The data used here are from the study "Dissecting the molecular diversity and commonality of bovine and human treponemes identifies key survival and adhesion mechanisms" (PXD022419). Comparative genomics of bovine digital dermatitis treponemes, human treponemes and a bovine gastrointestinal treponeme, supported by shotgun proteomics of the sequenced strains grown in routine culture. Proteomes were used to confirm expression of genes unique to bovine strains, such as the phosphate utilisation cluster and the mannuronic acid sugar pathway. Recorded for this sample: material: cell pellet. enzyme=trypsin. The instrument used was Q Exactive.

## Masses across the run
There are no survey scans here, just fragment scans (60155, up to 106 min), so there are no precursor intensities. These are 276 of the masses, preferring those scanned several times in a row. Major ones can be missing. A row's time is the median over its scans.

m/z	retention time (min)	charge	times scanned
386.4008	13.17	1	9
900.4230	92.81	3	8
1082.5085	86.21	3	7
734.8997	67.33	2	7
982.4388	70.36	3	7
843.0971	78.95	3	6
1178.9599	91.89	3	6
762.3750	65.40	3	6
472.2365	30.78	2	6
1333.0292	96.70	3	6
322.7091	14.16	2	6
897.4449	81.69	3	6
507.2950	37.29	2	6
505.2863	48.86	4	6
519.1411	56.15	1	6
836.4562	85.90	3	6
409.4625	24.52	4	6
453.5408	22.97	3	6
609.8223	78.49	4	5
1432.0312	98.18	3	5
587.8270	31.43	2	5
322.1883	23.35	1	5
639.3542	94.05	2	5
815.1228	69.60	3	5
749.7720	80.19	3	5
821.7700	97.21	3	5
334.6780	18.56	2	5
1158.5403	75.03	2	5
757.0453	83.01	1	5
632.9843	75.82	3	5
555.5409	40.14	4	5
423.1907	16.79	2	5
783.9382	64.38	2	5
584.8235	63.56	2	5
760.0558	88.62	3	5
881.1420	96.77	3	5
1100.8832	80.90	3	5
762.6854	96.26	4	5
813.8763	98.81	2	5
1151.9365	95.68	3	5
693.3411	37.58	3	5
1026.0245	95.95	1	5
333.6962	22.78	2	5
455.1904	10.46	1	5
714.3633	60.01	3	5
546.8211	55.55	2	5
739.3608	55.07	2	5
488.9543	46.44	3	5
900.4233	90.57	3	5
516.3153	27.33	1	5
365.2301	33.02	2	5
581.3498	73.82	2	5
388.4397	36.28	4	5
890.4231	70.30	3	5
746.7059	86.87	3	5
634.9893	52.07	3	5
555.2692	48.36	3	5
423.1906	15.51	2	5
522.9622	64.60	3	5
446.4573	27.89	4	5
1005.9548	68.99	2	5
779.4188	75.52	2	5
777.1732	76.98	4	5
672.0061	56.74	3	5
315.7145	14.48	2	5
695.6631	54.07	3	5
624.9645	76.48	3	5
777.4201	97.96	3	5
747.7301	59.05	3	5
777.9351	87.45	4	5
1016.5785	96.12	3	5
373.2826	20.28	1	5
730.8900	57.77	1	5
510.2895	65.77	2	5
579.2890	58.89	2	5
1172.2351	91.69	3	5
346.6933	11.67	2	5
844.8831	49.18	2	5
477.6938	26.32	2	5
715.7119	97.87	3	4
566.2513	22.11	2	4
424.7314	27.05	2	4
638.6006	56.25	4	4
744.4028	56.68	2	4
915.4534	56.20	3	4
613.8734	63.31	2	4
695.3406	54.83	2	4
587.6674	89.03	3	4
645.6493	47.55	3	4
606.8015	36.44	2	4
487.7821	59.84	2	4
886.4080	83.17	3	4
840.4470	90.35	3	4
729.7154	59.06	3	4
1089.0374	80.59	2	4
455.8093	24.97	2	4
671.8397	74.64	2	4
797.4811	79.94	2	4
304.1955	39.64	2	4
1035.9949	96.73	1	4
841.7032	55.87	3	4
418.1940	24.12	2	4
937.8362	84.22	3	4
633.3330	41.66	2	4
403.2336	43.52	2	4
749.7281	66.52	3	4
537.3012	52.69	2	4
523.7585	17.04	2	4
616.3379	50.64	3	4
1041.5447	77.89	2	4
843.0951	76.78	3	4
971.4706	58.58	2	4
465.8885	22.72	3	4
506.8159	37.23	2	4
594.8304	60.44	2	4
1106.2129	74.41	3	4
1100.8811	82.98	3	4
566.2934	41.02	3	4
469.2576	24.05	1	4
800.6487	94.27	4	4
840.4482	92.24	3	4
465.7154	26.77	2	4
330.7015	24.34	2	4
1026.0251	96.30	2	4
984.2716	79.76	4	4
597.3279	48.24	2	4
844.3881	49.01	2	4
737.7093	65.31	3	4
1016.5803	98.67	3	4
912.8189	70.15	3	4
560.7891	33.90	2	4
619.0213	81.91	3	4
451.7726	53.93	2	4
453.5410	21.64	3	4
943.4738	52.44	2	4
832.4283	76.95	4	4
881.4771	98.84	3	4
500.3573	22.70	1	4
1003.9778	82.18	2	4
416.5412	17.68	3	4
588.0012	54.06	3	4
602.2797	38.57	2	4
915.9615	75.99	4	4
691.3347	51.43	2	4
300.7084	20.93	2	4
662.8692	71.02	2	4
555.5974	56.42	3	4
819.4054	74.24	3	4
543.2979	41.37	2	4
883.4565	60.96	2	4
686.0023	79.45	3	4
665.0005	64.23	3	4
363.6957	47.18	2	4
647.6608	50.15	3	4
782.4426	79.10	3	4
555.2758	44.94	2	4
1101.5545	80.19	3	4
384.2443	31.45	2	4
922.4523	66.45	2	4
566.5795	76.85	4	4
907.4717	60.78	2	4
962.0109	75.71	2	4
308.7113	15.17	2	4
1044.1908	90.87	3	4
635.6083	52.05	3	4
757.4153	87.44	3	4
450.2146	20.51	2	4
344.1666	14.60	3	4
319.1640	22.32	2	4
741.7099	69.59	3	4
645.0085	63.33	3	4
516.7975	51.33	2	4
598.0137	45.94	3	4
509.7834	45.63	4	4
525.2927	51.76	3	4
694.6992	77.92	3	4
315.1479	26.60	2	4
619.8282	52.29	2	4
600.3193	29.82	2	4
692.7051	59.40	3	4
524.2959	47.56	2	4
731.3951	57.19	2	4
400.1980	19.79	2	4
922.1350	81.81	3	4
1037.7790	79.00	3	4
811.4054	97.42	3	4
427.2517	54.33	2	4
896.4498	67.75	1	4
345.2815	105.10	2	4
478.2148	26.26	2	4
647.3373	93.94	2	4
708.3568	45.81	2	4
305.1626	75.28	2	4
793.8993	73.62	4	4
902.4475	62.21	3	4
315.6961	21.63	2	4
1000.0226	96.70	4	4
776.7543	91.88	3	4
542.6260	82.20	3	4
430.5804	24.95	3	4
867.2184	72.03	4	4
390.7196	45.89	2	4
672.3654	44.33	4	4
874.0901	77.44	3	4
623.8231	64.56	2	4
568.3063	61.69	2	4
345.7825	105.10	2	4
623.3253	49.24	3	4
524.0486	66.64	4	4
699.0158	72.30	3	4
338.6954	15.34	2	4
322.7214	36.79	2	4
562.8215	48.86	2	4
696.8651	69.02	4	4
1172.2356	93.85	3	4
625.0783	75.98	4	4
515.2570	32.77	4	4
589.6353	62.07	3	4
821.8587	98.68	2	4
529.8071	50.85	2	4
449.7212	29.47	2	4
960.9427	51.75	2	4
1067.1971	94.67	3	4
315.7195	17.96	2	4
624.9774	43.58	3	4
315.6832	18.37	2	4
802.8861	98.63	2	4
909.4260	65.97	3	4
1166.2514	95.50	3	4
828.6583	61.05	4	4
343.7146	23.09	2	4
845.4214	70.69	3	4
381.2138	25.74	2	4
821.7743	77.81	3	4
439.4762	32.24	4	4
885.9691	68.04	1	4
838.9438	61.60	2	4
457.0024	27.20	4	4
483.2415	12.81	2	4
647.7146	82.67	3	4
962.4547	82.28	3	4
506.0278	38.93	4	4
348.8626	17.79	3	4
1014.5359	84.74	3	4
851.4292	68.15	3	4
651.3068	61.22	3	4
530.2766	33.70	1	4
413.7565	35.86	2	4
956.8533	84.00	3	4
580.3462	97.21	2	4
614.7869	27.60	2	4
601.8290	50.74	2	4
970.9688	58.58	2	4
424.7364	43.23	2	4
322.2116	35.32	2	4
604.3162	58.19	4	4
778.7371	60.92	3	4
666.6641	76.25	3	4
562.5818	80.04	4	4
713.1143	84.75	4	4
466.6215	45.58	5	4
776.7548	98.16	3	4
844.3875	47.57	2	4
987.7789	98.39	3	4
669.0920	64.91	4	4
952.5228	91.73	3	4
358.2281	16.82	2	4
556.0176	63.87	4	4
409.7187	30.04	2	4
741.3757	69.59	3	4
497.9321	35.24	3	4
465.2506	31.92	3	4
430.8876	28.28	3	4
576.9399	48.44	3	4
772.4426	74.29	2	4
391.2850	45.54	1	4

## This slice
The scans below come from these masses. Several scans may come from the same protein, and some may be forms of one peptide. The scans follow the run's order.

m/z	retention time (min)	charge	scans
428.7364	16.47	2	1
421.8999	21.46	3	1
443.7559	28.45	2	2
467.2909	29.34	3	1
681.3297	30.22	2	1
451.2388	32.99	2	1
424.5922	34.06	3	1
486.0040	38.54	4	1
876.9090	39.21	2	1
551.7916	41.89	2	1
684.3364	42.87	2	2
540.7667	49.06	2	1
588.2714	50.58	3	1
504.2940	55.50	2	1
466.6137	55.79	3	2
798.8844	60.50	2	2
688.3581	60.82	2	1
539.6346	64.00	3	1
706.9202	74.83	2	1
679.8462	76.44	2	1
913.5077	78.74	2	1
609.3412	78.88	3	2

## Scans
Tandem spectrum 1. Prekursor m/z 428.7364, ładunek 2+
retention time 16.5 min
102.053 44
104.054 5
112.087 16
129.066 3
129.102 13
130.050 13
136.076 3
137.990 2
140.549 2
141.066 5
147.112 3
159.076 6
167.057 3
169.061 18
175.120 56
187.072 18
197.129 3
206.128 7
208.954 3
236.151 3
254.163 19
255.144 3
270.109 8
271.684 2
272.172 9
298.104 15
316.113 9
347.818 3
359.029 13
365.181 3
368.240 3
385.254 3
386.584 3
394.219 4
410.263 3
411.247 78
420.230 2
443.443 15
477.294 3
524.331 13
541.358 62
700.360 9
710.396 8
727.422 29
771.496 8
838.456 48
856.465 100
Peaks accounted for:
175.120  y1 +R
541.358  y4 +LPR
727.422  y6 +GE
187.072  b2 +EG
316.113  b3 +E
410.263  y3-H2O
411.247  y3-NH3
524.331  y4-NH3
710.396  y6-NH3
169.061  b2-H2O
298.104  b3-H2O
102.053  a1
159.076  a2
856.465  precursor
254.163  int PR
112.087  R-NH3 immonium
Candidate sequences:
* EGELPRR, highly likely, 95%

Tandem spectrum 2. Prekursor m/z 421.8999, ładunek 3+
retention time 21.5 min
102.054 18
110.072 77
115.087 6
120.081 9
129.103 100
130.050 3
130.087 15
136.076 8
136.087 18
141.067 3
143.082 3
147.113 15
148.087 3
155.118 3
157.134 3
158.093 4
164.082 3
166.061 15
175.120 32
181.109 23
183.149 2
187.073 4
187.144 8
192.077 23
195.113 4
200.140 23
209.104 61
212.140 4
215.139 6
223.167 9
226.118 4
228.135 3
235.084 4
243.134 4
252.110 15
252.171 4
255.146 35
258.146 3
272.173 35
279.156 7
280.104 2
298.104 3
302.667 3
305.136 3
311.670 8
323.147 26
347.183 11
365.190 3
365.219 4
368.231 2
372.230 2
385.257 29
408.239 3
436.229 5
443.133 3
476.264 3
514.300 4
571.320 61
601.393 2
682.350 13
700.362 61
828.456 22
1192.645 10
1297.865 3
Peaks accounted for:
175.120  y1 +R
272.173  y2 +P
385.257  y3 +L
514.300  y4 +E
571.320  y5 +G
700.362  y6 +E
828.456  y7 +K
1192.645  y10 +HNL
209.104  b2 +AH
323.147  b3 +N
436.229  b4 +L
347.183  b6 2+ +KE
158.093  y1-NH3
255.146  y2-NH3
368.231  y3-NH3
682.350  y6-H2O
305.136  b3-H2O
181.109  a2
408.239  a4
187.073  int EG
200.140  int NL-CO
215.139  int EL-CO
228.135  int NL
243.134  int EL
252.110  int HN
258.146  int KE
102.054  E immonium
110.072  H immonium
Candidate sequences:
* AHNLKEGELPR, almost certain, 99%

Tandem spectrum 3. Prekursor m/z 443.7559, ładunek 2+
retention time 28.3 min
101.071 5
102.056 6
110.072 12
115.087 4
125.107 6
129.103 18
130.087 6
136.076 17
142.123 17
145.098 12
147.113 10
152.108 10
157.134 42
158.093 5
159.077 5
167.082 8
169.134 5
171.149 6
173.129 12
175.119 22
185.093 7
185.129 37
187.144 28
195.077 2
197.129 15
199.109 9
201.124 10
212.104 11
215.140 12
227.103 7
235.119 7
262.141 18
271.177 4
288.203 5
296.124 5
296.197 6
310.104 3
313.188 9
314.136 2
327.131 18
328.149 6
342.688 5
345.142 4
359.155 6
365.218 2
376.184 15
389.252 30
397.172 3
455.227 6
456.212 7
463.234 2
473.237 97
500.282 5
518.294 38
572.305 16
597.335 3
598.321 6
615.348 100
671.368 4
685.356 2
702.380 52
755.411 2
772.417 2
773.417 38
Peaks accounted for:
175.119  y1 +R
288.203  y2 +I
389.252  y3 +T
518.294  y4 +E
615.348  y5 +P
702.380  y6 +S
773.417  y7 +A
185.129  b2 +LA
158.093  y1-NH3
271.177  y2-NH3
500.282  y4-H2O
597.335  y5-H2O
598.321  y5-NH3
685.356  y6-NH3
342.688  y6-H2O 2+
755.411  y7-H2O
157.134  a2
159.077  int AS
167.082  int SP-H2O
185.093  int SP
187.144  int TI-CO
197.129  int TI-H2O
199.109  int PE-CO
215.140  int TI
227.103  int PE
296.124  int SPE-H2O
314.136  int SPE
328.149  int PET
102.056  E immonium
Candidate sequences:
* LASPETIR, almost certain, 99%

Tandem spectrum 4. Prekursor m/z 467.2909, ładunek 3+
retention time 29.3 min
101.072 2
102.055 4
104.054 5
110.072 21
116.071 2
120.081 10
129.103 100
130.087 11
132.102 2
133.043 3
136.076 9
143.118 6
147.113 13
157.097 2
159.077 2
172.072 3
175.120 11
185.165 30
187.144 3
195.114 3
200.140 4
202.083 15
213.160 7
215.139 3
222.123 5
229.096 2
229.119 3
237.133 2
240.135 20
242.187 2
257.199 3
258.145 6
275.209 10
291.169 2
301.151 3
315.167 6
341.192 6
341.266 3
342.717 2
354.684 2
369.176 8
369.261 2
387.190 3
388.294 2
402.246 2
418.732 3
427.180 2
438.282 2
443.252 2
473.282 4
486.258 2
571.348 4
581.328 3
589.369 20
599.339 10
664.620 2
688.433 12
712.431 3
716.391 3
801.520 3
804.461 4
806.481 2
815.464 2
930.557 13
Peaks accounted for:
147.113  y1 +K
275.209  y2 +K
388.294  y3 +I
589.369  y5 +SN
688.433  y6 +V
801.520  y7 +I
930.557  y8 +E
213.160  b2 +LV
599.339  b5 +EKE
712.431  b6 +I
129.103  y1-H2O
130.087  y1-NH3
257.199  y2-H2O
571.348  y5-H2O
581.328  b5-H2O
291.169  b5-H2O 2+
185.165  a2
301.151  int VSN
315.167  int SNI
369.176  int EKE-H2O
387.190  int EKE
486.258  int VEKE
102.055  E immonium
Candidate sequences:
* LVEKEIVSNIKK, almost certain, 99%

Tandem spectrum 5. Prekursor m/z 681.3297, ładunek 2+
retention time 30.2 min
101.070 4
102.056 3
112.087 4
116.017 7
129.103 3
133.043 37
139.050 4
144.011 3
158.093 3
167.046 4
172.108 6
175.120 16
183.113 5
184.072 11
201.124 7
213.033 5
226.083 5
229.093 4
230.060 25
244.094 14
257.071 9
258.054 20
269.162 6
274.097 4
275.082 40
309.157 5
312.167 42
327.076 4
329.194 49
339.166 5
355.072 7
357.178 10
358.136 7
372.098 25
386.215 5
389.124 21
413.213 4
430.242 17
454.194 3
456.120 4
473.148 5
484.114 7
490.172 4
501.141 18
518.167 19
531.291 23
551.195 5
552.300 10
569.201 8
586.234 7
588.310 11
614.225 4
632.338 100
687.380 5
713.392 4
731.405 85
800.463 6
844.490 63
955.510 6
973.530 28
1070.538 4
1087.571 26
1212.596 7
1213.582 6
Peaks accounted for:
175.120  y1 +R
329.194  y3 +PG
430.242  y4 +T
531.291  y5 +T
632.338  y6 +T
731.405  y7 +V
844.490  y8 +L
973.530  y9 +E
1087.571  y10 +N
275.082  b2 +C(cam)N
389.124  b3 +N
518.167  b4 +E
158.093  y1-NH3
312.167  y3-NH3
413.213  y4-NH3
713.392  y7-H2O
257.071  b2-H2O
258.054  b2-NH3
372.098  b3-NH3
501.141  b4-NH3
614.225  b5-NH3
133.043  a1
490.172  a4
183.113  int VT-H2O
201.124  int VT
226.083  int NE-H2O
229.093  int NN
244.094  int NE
339.166  int NEL-H2O
357.178  int NEL
358.136  int NNE
102.056  E immonium
112.087  R-NH3 immonium
Candidate sequences:
* C(cam)NNELVTTTPGR, almost certain, 99%

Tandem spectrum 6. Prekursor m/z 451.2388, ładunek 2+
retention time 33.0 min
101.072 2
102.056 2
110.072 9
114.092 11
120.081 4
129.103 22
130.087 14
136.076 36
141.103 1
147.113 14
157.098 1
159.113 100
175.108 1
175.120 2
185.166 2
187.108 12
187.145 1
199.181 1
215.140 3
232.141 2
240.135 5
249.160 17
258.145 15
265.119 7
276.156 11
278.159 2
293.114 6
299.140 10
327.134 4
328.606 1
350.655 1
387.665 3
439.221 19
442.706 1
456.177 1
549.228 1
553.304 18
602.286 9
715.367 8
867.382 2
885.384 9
Peaks accounted for:
147.113  y1 +K
276.156  y2 +E
439.221  y3 +Y
602.286  y4 +Y
715.367  y5 +L
187.108  b2 +SV
129.103  y1-H2O
130.087  y1-NH3
258.145  y2-H2O
159.113  a2
265.119  int YE-CO
293.114  int YE
299.140  int YY-CO
327.134  int YY
456.177  int YYE
102.056  E immonium
136.076  Y immonium
Candidate sequences:
* SVLYYEK, almost certain, 99%

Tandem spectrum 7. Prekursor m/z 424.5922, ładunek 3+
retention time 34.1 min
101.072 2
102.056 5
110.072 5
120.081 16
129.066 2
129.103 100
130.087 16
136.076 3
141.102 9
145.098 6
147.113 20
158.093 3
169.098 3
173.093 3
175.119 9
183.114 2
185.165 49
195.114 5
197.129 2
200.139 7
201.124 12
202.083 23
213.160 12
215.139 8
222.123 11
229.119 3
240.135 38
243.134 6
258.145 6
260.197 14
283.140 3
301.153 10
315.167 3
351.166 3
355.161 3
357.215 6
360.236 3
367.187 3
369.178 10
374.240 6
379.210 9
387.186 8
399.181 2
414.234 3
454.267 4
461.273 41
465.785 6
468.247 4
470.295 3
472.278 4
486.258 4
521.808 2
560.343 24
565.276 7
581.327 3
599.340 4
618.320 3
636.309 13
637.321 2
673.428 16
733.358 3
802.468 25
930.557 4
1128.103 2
Relative to scan 4, this peptide measures about 128.10 Da lighter. Recurring here: that scan's b2, b5 and y1. Moved by the same mass: scan 4's y3 to 260.197 (y2 here), y5 to 461.273 (y4 here), y6 to 560.343 (y5 here), y7 to 673.428 (y6 here), y8 to 802.468 (y7 here).
Peaks accounted for:
147.113  y1 +K
260.197  y2 +I
374.240  y3 +N
461.273  y4 +S
560.343  y5 +V
673.428  y6 +I
802.468  y7 +E
930.557  y8 +K
465.785  y8 2+
213.160  b2 +LV
470.295  b4 +EK
599.340  b5 +E
129.103  y1-H2O
130.087  y1-NH3
357.215  y3-NH3
581.327  b5-H2O
185.165  a2
283.140  int VSN-H2O
301.153  int VSN
315.167  int SNI
369.178  int EKE-H2O
387.186  int EKE
414.234  int IVSN
486.258  int VEKE
102.056  E immonium
Candidate sequences:
* LVEKEIVSNIK, almost certain, 99%

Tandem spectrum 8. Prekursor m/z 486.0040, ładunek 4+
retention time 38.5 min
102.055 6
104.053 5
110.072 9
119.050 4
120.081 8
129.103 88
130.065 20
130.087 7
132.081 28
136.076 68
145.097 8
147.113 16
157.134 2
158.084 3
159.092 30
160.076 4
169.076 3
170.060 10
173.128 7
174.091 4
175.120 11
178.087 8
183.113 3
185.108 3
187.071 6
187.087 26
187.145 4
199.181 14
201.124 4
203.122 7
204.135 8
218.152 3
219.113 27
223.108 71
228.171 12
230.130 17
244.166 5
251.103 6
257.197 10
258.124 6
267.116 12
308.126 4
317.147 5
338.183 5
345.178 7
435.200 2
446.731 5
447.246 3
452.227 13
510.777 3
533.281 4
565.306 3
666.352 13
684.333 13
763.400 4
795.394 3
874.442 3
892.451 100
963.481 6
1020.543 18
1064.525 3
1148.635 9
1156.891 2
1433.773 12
Peaks accounted for:
175.120  y1 +R
338.183  y2 +Y
452.227  y3 +N
565.306  y4 +I
666.352  y5 +T
795.394  y6 +E
892.451  y7 +P
446.731  y7 2+
1020.543  y8 +K
510.777  y8 2+
1148.635  y9 +K
1433.773  y12 +GEV
258.124  b2 +AW
435.200  y3-NH3
874.442  y7-H2O
230.130  a2
308.126  int SYG
102.055  E immonium
136.076  Y immonium
159.092  W immonium
Candidate sequences:
* AWSYGEVKKPETINYR, almost certain, 98%

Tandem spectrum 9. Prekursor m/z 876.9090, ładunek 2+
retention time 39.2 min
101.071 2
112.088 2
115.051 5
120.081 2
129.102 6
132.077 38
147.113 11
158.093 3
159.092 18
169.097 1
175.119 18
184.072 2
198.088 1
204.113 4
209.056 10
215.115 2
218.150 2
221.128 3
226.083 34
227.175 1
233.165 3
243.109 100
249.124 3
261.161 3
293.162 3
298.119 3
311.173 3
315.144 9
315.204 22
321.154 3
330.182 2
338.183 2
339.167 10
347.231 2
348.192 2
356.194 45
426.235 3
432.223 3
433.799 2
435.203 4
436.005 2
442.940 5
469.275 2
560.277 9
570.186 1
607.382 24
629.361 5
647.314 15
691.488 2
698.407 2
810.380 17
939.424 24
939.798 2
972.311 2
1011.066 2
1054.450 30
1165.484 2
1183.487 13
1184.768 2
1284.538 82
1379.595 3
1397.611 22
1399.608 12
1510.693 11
Peaks accounted for:
175.119  y1 +R
432.223  y3 +QE
560.277  y5 +GA
647.314  y6 +S
810.380  y7 +Y
939.424  y8 +E
1054.450  y9 +D
1183.487  y10 +E
1284.538  y11 +T
1397.611  y12 +L
1510.693  y13 +L
243.109  b2 +NQ
356.194  b3 +L
469.275  b4 +L
158.093  y1-NH3
1165.484  y10-H2O
1379.595  y12-H2O
226.083  b2-NH3
338.183  b3-H2O
339.167  b3-NH3
215.115  a2
227.175  int LL
101.071  Q immonium
112.088  R-NH3 immonium
Candidate sequences:
* NQLLTEDEYSGAQER, almost certain, 99%

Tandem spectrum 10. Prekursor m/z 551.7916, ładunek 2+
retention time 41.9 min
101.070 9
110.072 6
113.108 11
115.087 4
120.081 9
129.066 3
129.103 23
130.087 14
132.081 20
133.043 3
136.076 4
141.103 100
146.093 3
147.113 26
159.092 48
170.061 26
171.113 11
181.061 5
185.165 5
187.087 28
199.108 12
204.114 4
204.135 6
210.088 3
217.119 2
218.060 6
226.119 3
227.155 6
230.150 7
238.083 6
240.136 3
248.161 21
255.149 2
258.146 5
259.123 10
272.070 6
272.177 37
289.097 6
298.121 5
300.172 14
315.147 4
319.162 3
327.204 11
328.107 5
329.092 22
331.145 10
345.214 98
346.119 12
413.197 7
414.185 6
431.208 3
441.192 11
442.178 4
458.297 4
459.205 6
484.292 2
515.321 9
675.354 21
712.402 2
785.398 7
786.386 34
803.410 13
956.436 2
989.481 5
Peaks accounted for:
147.113  y1 +K
248.161  y2 +T
345.214  y3 +P
458.297  y4 +L
515.321  y5 +G
675.354  y6 +C(cam)
803.410  y7 +Q
989.481  y8 +W
300.172  b2 +LW
129.103  y1-H2O
130.087  y1-NH3
230.150  y2-H2O
327.204  y3-H2O
785.398  y7-H2O
786.386  y7-NH3
272.177  a2
171.113  int GL
199.108  int PT
218.060  int C(cam)G
289.097  int QC(cam)
315.147  int WQ
331.145  int C(cam)GL
346.119  int QC(cam)G
459.205  int QC(cam)GL
101.070  Q immonium
133.043  C(cam) immonium
159.092  W immonium
Candidate sequences:
* LWQC(cam)GLPTK, almost certain, 99%

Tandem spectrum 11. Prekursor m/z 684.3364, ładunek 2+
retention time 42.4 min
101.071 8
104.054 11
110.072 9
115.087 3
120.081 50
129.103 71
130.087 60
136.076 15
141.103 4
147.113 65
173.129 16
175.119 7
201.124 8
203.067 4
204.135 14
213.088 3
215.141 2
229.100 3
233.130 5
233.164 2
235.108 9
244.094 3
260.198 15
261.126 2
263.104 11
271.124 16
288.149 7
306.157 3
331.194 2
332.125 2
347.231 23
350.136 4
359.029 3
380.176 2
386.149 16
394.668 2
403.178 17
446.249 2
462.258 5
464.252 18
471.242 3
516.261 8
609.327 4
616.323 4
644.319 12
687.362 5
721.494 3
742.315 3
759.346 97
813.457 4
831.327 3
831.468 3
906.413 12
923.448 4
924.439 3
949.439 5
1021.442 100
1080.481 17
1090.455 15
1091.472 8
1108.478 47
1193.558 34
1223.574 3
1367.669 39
Peaks accounted for:
147.113  y1 +K
260.198  y2 +L
347.231  y3 +S
462.258  y4 +D
609.327  y5 +F
288.149  b2 +MR
403.178  b3 +D
516.261  b4 +I
644.319  b5 +Q
759.346  b6 +D
380.176  b6 2+
906.413  b7 +F
1021.442  b8 +D
1108.478  b9 +S
129.103  y1-H2O
130.087  y1-NH3
271.124  b2-NH3
386.149  b3-NH3
742.315  b6-NH3
1090.455  b9-H2O
616.323  a5
1080.481  a9
1367.669  precursor
173.129  int SL-CO
201.124  int SL
203.067  int DS
235.108  int DF-CO
244.094  int QD
263.104  int DF
332.125  int FDS-H2O
350.136  int FDS
101.071  Q immonium
104.054  M immonium
120.081  F immonium
Candidate sequences:
* MRDIQDFDSLK, about even, 50%
* MRDIQDFDSIK, about even, 50%

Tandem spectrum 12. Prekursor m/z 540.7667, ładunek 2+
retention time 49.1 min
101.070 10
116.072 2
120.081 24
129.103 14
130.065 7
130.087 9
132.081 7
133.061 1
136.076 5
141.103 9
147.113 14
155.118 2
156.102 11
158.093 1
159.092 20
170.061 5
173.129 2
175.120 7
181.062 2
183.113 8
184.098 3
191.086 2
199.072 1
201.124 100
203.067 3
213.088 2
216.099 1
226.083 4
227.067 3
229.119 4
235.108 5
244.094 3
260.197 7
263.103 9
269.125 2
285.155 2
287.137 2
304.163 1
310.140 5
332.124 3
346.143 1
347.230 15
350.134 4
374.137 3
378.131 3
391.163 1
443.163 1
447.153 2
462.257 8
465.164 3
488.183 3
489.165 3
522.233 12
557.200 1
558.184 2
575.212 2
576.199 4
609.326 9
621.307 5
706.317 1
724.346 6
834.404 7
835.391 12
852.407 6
Peaks accounted for:
147.113  y1 +K
260.197  y2 +L
347.230  y3 +S
462.257  y4 +D
609.326  y5 +F
724.346  y6 +D
852.407  y7 +Q
229.119  b2 +DI
129.103  y1-H2O
130.087  y1-NH3
834.404  y7-H2O
835.391  y7-NH3
201.124  a2
203.067  int DS
216.099  int QD-CO
235.108  int DF-CO
244.094  int QD
263.103  int DF
332.124  int FDS-H2O
350.134  int FDS
378.131  int DFD
391.163  int QDF
465.164  int DFDS
101.070  Q immonium
120.081  F immonium
Candidate sequences:
* DIQDFDSLK, about even, 50%
* DIQDFDSIK, about even, 50%

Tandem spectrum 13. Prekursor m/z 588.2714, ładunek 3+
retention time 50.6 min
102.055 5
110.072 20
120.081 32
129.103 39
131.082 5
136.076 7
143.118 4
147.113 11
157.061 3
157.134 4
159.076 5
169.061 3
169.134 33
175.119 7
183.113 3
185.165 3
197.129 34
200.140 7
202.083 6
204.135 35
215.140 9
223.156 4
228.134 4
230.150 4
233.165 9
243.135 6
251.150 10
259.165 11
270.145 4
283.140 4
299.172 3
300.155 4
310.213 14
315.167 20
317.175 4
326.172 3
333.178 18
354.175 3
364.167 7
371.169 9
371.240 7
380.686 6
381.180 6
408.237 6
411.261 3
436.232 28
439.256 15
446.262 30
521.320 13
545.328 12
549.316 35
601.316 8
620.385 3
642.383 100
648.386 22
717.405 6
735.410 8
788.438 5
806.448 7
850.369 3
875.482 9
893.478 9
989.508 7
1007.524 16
Peaks accounted for:
147.113  y1 +K
204.135  y2 +G
364.167  y3 +C(cam)
129.103  y1-H2O
233.165  a2
102.055  E immonium
120.081  F immonium
Candidate sequences:
* IFGTTKEWEC(cam)FC(cam)GK, about even, 60%
Looks chimeric with: GQIHIVSASNIPVLEGK [z=3] - b3 299.172, y3 333.178, b4 436.232, y4 446.262, y5 545.328, b5 549.316, y6 642.383, b6 648.386, b7 735.410, b8 806.448, b9 893.478, b10 1007.524

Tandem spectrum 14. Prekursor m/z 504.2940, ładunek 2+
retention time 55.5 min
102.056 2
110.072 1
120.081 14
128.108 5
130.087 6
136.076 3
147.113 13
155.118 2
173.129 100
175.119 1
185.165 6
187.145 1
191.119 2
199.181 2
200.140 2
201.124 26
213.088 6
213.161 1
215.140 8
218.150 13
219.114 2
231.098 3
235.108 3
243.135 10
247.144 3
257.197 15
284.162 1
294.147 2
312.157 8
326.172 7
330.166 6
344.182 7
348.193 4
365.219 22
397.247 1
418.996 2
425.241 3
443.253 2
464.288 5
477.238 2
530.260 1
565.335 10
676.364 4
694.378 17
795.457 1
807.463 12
Peaks accounted for:
147.113  y1 +K
218.150  y2 +A
365.219  y3 +F
464.288  y4 +V
565.335  y5 +T
694.378  y6 +E
807.463  y7 +I
201.124  b2 +SL
443.253  b4 +IE
130.087  y1-NH3
200.140  y2-H2O
348.193  y3-NH3
676.364  y6-H2O
425.241  b4-H2O
173.129  a2
191.119  int FA-CO
213.088  int ET-H2O
215.140  int IE-CO
219.114  int FA
231.098  int ET
243.135  int IE
247.144  int VF
312.157  int ETV-H2O
326.172  int IET-H2O
330.166  int ETV
344.182  int IET
477.238  int ETVF
102.056  E immonium
120.081  F immonium
Candidate sequences:
* SLIETVFAK, almost certain, 99%

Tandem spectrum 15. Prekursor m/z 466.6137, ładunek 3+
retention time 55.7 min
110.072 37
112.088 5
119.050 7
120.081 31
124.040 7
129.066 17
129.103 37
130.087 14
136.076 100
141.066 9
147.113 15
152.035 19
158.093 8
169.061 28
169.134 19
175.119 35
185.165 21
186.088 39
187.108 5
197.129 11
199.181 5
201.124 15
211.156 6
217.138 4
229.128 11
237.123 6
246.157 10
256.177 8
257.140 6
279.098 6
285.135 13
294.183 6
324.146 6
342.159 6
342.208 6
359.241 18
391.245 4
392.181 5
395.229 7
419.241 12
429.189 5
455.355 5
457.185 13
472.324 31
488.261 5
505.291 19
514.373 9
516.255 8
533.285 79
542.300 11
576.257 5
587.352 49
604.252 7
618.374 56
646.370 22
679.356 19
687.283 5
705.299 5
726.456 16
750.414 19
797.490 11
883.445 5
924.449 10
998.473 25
Peaks accounted for:
175.119  y1 +R
514.373  y4 +III
726.456  y6 +PD
797.490  y7 +A
158.093  y1-NH3
217.138  a2
112.088  R-NH3 immonium
Candidate sequences:
* LMDLKAPDIIIR, highly likely, 90%
Looks chimeric with: RVYNIYDIIAR [z=3] - y2 246.157, b2 256.177, y3 359.241, b3 419.241, y4 472.324, b4 533.285, y5 587.352, b5 646.370, y6 750.414

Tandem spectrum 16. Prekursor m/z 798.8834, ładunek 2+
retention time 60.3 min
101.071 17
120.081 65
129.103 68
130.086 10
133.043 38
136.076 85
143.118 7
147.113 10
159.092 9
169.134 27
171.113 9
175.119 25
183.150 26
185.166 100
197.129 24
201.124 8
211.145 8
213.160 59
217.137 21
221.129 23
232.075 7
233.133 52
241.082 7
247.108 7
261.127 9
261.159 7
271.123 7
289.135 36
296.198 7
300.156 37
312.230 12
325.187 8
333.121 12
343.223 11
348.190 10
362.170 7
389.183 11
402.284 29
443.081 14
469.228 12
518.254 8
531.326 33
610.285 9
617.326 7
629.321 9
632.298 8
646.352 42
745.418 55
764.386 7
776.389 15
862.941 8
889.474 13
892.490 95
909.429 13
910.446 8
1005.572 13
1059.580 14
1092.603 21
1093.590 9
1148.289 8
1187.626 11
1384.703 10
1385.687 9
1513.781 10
Peaks accounted for:
147.113  y1 +K
348.190  y3 +NS
610.285  y5 +FD
909.429  y8 +DAL
261.127  b2 +M(ox)L
389.183  b3 +Q
129.103  y1-H2O
130.086  y1-NH3
776.389  y7-H2O
197.129  b2-CH4SO
325.187  b3-CH4SO
233.133  a2
101.071  Q immonium
120.081  F immonium
Candidate sequences:
* M(ox)LQEAVDALFDNSK, highly likely, 90%

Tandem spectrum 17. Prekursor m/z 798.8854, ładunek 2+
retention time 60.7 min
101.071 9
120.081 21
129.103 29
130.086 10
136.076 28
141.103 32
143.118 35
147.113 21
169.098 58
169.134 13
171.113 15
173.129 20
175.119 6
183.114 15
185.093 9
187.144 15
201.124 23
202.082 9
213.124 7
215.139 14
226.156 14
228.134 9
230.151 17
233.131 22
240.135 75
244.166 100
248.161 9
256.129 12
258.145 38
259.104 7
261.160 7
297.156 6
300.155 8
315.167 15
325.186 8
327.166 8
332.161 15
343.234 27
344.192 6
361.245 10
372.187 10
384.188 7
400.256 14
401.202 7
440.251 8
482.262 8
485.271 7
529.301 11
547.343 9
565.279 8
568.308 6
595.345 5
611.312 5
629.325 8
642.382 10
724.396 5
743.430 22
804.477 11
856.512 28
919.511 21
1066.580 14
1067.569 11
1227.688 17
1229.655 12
Peaks accounted for:
147.113  y1 +K
129.103  y1-H2O
130.086  y1-NH3
325.186  b3-CH4SO
233.131  a2
101.071  Q immonium
120.081  F immonium
Candidate sequences:
* M(ox)LQEAVDALFDNSK, about even, 60%
Looks chimeric with: ISGIGSNILTIEGVPK [z=2] - b2 201.124, y2 244.166, b3 258.145, y3 343.234, y4 400.256, y5 529.301, b7 629.325, y6 642.382, y7 743.430, y8 856.512, y12 1227.688

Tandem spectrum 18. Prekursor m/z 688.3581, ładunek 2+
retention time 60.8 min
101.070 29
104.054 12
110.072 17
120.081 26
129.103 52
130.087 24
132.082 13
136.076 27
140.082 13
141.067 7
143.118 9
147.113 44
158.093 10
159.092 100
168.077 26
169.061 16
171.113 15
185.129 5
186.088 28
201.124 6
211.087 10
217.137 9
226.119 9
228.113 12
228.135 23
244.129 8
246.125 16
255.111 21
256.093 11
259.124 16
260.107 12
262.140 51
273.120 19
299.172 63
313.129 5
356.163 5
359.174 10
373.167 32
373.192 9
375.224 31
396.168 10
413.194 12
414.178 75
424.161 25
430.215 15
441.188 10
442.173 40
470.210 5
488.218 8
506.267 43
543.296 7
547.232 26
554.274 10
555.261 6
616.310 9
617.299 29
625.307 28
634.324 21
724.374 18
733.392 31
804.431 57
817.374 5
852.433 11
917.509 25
Peaks accounted for:
147.113  y1 +K
262.140  y2 +D
375.224  y3 +L
506.267  y4 +M
634.324  y5 +Q
733.392  y6 +V
804.431  y7 +A
917.509  y8 +L
186.088  b2 +QG
273.120  b3 +S
129.103  y1-H2O
130.087  y1-NH3
244.129  y2-H2O
616.310  y5-H2O
617.299  y5-NH3
543.296  y9-H2O 2+
168.077  b2-H2O
169.061  b2-NH3
255.111  b3-H2O
256.093  b3-NH3
441.188  b4-H2O
442.173  b4-NH3
554.274  b5-H2O
555.261  b5-NH3
625.307  b6-H2O
724.374  b7-H2O
852.433  b8-H2O
101.070  a1
158.093  a2
143.118  int AV-CO
171.113  int AV
185.129  int LA
228.135  int VQ
260.107  int QM
299.172  int AVQ
359.174  int VQM
373.192  int QML
430.215  int AVQM
488.218  int QMLD
104.054  M immonium
159.092  W immonium
Candidate sequences:
* QGSWLAVQMLDK, almost certain, 99%

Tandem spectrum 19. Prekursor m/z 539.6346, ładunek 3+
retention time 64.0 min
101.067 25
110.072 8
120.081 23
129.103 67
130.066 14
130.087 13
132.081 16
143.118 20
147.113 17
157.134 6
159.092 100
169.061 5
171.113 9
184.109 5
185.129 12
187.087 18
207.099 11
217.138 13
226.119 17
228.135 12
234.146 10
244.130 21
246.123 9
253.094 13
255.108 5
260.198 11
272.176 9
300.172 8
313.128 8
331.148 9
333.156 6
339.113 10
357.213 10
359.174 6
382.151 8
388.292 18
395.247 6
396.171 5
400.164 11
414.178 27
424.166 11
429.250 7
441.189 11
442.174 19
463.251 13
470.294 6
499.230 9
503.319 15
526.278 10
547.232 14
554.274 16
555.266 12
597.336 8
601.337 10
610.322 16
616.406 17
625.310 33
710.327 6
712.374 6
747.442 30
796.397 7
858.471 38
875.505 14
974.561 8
Against scan 18, the neutral mass is about 241.18 Da heavier. Shared peaks include that scan's y1. Moved by the same mass: that scan's y2 to 503.319 (y4 here), y3 to 616.406 (y5 here), y4 to 747.442 (y6 here), y5 to 875.505 (y7 here), y6 to 974.561 (y8 here).
Peaks accounted for:
147.113  y1 +K
260.198  y2 +L
388.292  y3 +K
503.319  y4 +D
616.406  y5 +L
747.442  y6 +M
875.505  y7 +Q
974.561  y8 +V
129.103  y1-H2O
130.087  y1-NH3
858.471  y7-NH3
429.250  y7-H2O 2+
169.061  b2-NH3
255.108  b3-H2O
441.189  b4-H2O
442.174  b4-NH3
554.274  b5-H2O
625.310  b6-H2O
143.118  int AV-CO
157.134  int LA-CO
171.113  int AV
185.129  int LA
228.135  int VQ
244.130  int DK
272.176  int WL-CO
300.172  int WL
357.213  int LDK
359.174  int VQM
159.092  W immonium
Candidate sequences:
* QGSWLAVQMLDKLK, almost certain, 99%

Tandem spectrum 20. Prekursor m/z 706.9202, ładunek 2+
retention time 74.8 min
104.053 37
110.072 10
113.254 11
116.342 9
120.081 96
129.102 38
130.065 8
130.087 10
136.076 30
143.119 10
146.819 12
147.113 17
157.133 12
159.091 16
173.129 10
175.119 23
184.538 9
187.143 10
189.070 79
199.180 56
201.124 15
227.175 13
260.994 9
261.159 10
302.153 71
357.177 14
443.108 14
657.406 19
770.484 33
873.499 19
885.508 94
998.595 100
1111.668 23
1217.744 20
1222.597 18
Peaks accounted for:
175.119  y1 +R
657.406  y6
770.484  y7 +L
885.508  y8 +D
998.595  y9 +L
1111.668  y10 +L
189.070  b2 +MG
302.153  b3 +L
199.180  int LL-CO
227.175  int LL
357.177  int DLQ
104.053  M immonium
Candidate sequences:
* MGLLLDLQVAALR, almost certain, 99%

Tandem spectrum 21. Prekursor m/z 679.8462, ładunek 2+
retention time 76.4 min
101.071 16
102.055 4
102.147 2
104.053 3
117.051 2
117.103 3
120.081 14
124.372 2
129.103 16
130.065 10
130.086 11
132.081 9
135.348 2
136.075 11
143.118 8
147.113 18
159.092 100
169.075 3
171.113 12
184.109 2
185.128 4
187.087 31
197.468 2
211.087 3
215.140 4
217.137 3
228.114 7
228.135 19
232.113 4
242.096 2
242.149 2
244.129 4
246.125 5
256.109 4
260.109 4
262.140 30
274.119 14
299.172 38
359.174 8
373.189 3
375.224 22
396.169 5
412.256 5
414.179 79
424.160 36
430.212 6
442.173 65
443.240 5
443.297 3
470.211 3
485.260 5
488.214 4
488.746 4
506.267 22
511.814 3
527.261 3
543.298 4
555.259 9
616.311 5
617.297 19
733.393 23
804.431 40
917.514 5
Relative to scan 18, the neutral mass is about 17.02 Da lighter. Recurring here: that scan's y1, y2, y3, y4, y6, y7 and y8.
Peaks accounted for:
147.113  y1 +K
262.140  y2 +D
375.224  y3 +L
506.267  y4 +M
733.393  y6 +VQ
804.431  y7 +A
917.514  y8 +L
442.173  b4
555.259  b5 +L
129.103  y1-H2O
130.086  y1-NH3
244.129  y2-H2O
616.311  y5-H2O
617.297  y5-NH3
543.298  y9-H2O 2+
424.160  b4-H2O
414.179  a4
527.261  a5
143.118  int AV-CO
171.113  int AV
185.128  int LA
228.135  int VQ
232.113  int QM-CO
246.125  int SW-CO
256.109  int SW-H2O
260.109  int QM
274.119  int SW
299.172  int AVQ
359.174  int VQM
373.189  int QML
412.256  int LAVQ
430.212  int AVQM
101.071  Q immonium
104.053  M immonium
159.092  W immonium
Candidate sequences:
* (pyro)-QGSWLAVQMLDK, almost certain, 99%

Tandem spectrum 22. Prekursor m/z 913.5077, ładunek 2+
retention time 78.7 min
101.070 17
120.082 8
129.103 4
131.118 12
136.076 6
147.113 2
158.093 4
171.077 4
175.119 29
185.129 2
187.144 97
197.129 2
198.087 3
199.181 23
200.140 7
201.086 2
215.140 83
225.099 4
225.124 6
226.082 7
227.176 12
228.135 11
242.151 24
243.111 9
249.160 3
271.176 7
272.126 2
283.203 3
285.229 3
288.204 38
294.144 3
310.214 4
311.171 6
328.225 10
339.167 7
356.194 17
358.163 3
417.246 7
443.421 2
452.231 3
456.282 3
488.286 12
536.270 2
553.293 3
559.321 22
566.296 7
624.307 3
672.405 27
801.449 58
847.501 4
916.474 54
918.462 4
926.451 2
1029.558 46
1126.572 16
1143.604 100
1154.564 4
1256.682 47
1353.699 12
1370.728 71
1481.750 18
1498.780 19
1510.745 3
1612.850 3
Peaks accounted for:
175.119  y1 +R
288.204  y2 +L
417.246  y3 +E
488.286  y4 +A
559.321  y5 +A
672.405  y6 +L
801.449  y7 +E
916.474  y8 +D
1029.558  y9 +L
1143.604  y10 +N
1256.682  y11 +L
1370.728  y12 +N
1498.780  y13 +Q
215.140  b2 +TL
328.225  b3 +L
456.282  b4 +Q
158.093  y1-NH3
271.176  y2-NH3
1126.572  y10-NH3
1353.699  y12-NH3
1481.750  y13-NH3
197.129  b2-H2O
310.214  b3-H2O
187.144  a2
185.129  int LA
199.181  int LL-CO
200.140  int NL-CO
201.086  int AE
227.176  int LL
228.135  int NL
242.151  int LQ
243.111  int QN
272.126  int AAE
356.194  int LQN
358.163  int LDE
101.070  Q immonium
Candidate sequences:
* TLLQNLNLDELAAELR, about even, 50%
* TLLQNINLDELAAELR, about even, 50%

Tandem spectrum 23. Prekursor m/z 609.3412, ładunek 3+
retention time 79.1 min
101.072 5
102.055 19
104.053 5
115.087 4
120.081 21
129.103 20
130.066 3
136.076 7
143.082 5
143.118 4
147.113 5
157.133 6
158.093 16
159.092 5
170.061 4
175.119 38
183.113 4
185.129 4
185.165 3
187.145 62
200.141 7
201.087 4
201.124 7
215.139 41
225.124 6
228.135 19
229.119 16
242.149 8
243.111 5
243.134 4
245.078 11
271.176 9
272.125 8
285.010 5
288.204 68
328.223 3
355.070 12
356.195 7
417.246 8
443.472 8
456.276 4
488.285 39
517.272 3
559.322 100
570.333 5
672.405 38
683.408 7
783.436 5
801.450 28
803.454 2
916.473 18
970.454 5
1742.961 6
Peaks accounted for:
175.119  y1 +R
288.204  y2 +L
417.246  y3 +E
488.285  y4 +A
559.322  y5 +A
672.405  y6 +L
801.450  y7 +E
916.473  y8 +D
215.139  b2 +TL
328.223  b3 +L
456.276  b4 +Q
570.333  b5 +N
683.408  b6 +L
158.093  y1-NH3
271.176  y2-NH3
783.436  y7-H2O
187.145  a2
115.087  int AA-CO
143.082  int AA
157.133  int LA-CO
185.129  int LA
200.141  int NL-CO
201.087  int AE
201.124  int LD-CO
225.124  int EL-H2O
228.135  int NL
229.119  int LD
242.149  int LQ
243.111  int QN
243.134  int EL
245.078  int DE
272.125  int AAE
356.195  int LQN
101.072  Q immonium
102.055  E immonium
Candidate sequences:
* TLLQNLNLDELAAELR, about even, 50%
* TLLQNINLDELAAELR, about even, 50%

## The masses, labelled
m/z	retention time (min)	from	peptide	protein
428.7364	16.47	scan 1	EGELPRR	rpoC
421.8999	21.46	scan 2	AHNLKEGELPR	rpoC
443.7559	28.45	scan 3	LASPETIR	rpoC
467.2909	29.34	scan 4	LVEKEIVSNIKK	rpoC
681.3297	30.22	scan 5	C(cam)NNELVTTTPGR	rpoC
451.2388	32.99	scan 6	SVLYYEK	rpoC
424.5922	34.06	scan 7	LVEKEIVSNIK	rpoC
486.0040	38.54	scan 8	AWSYGEVKKPETINYR	rpoC
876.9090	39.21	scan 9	NQLLTEDEYSGAQER	rpoC
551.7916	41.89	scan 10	LWQC(cam)GLPTK	rpoC
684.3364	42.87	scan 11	MRDIQDFDSLK (I or L uncertain)	rpoC
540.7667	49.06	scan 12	DIQDFDSLK (I or L uncertain)	rpoC
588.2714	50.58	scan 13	IFGTTKEWEC(cam)FC(cam)GK (uncertain)	rpoC, if the peptide is right
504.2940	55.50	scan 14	SLIETVFAK	rpoC
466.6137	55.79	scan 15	LMDLKAPDIIIR	rpoC
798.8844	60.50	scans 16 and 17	M(ox)LQEAVDALFDNSK	rpoC
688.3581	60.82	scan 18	QGSWLAVQMLDK	rpoC
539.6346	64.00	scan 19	QGSWLAVQMLDKLK	rpoC
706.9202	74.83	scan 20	MGLLLDLQVAALR	rpoC
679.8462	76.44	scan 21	(pyro)-QGSWLAVQMLDK	rpoC
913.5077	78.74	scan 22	TLLQNLNLDELAAELR (I or L uncertain)	rpoC
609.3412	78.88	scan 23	TLLQNLNLDELAAELR (I or L uncertain)	rpoC

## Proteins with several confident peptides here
- Scans 1, 2, 3, 4, 5, 6, 7, 8, 9, 10, 11, 12, 14, 15, 16, 18, 19, 20, 21, 22 and 23: 19 peptides of DNA-directed RNA polymerase subunit beta' (rpoC, A0AAE6M8H3, Treponema phagedenis). These scans cover residues 1-11, 14-37, 114-133, 147-161, 177-192, 271-282, 287-300, 352-360, 374-385, 505-516, 545-556 and 581-603 of its 1430 residues. Scans 13 and 17 may belong here too.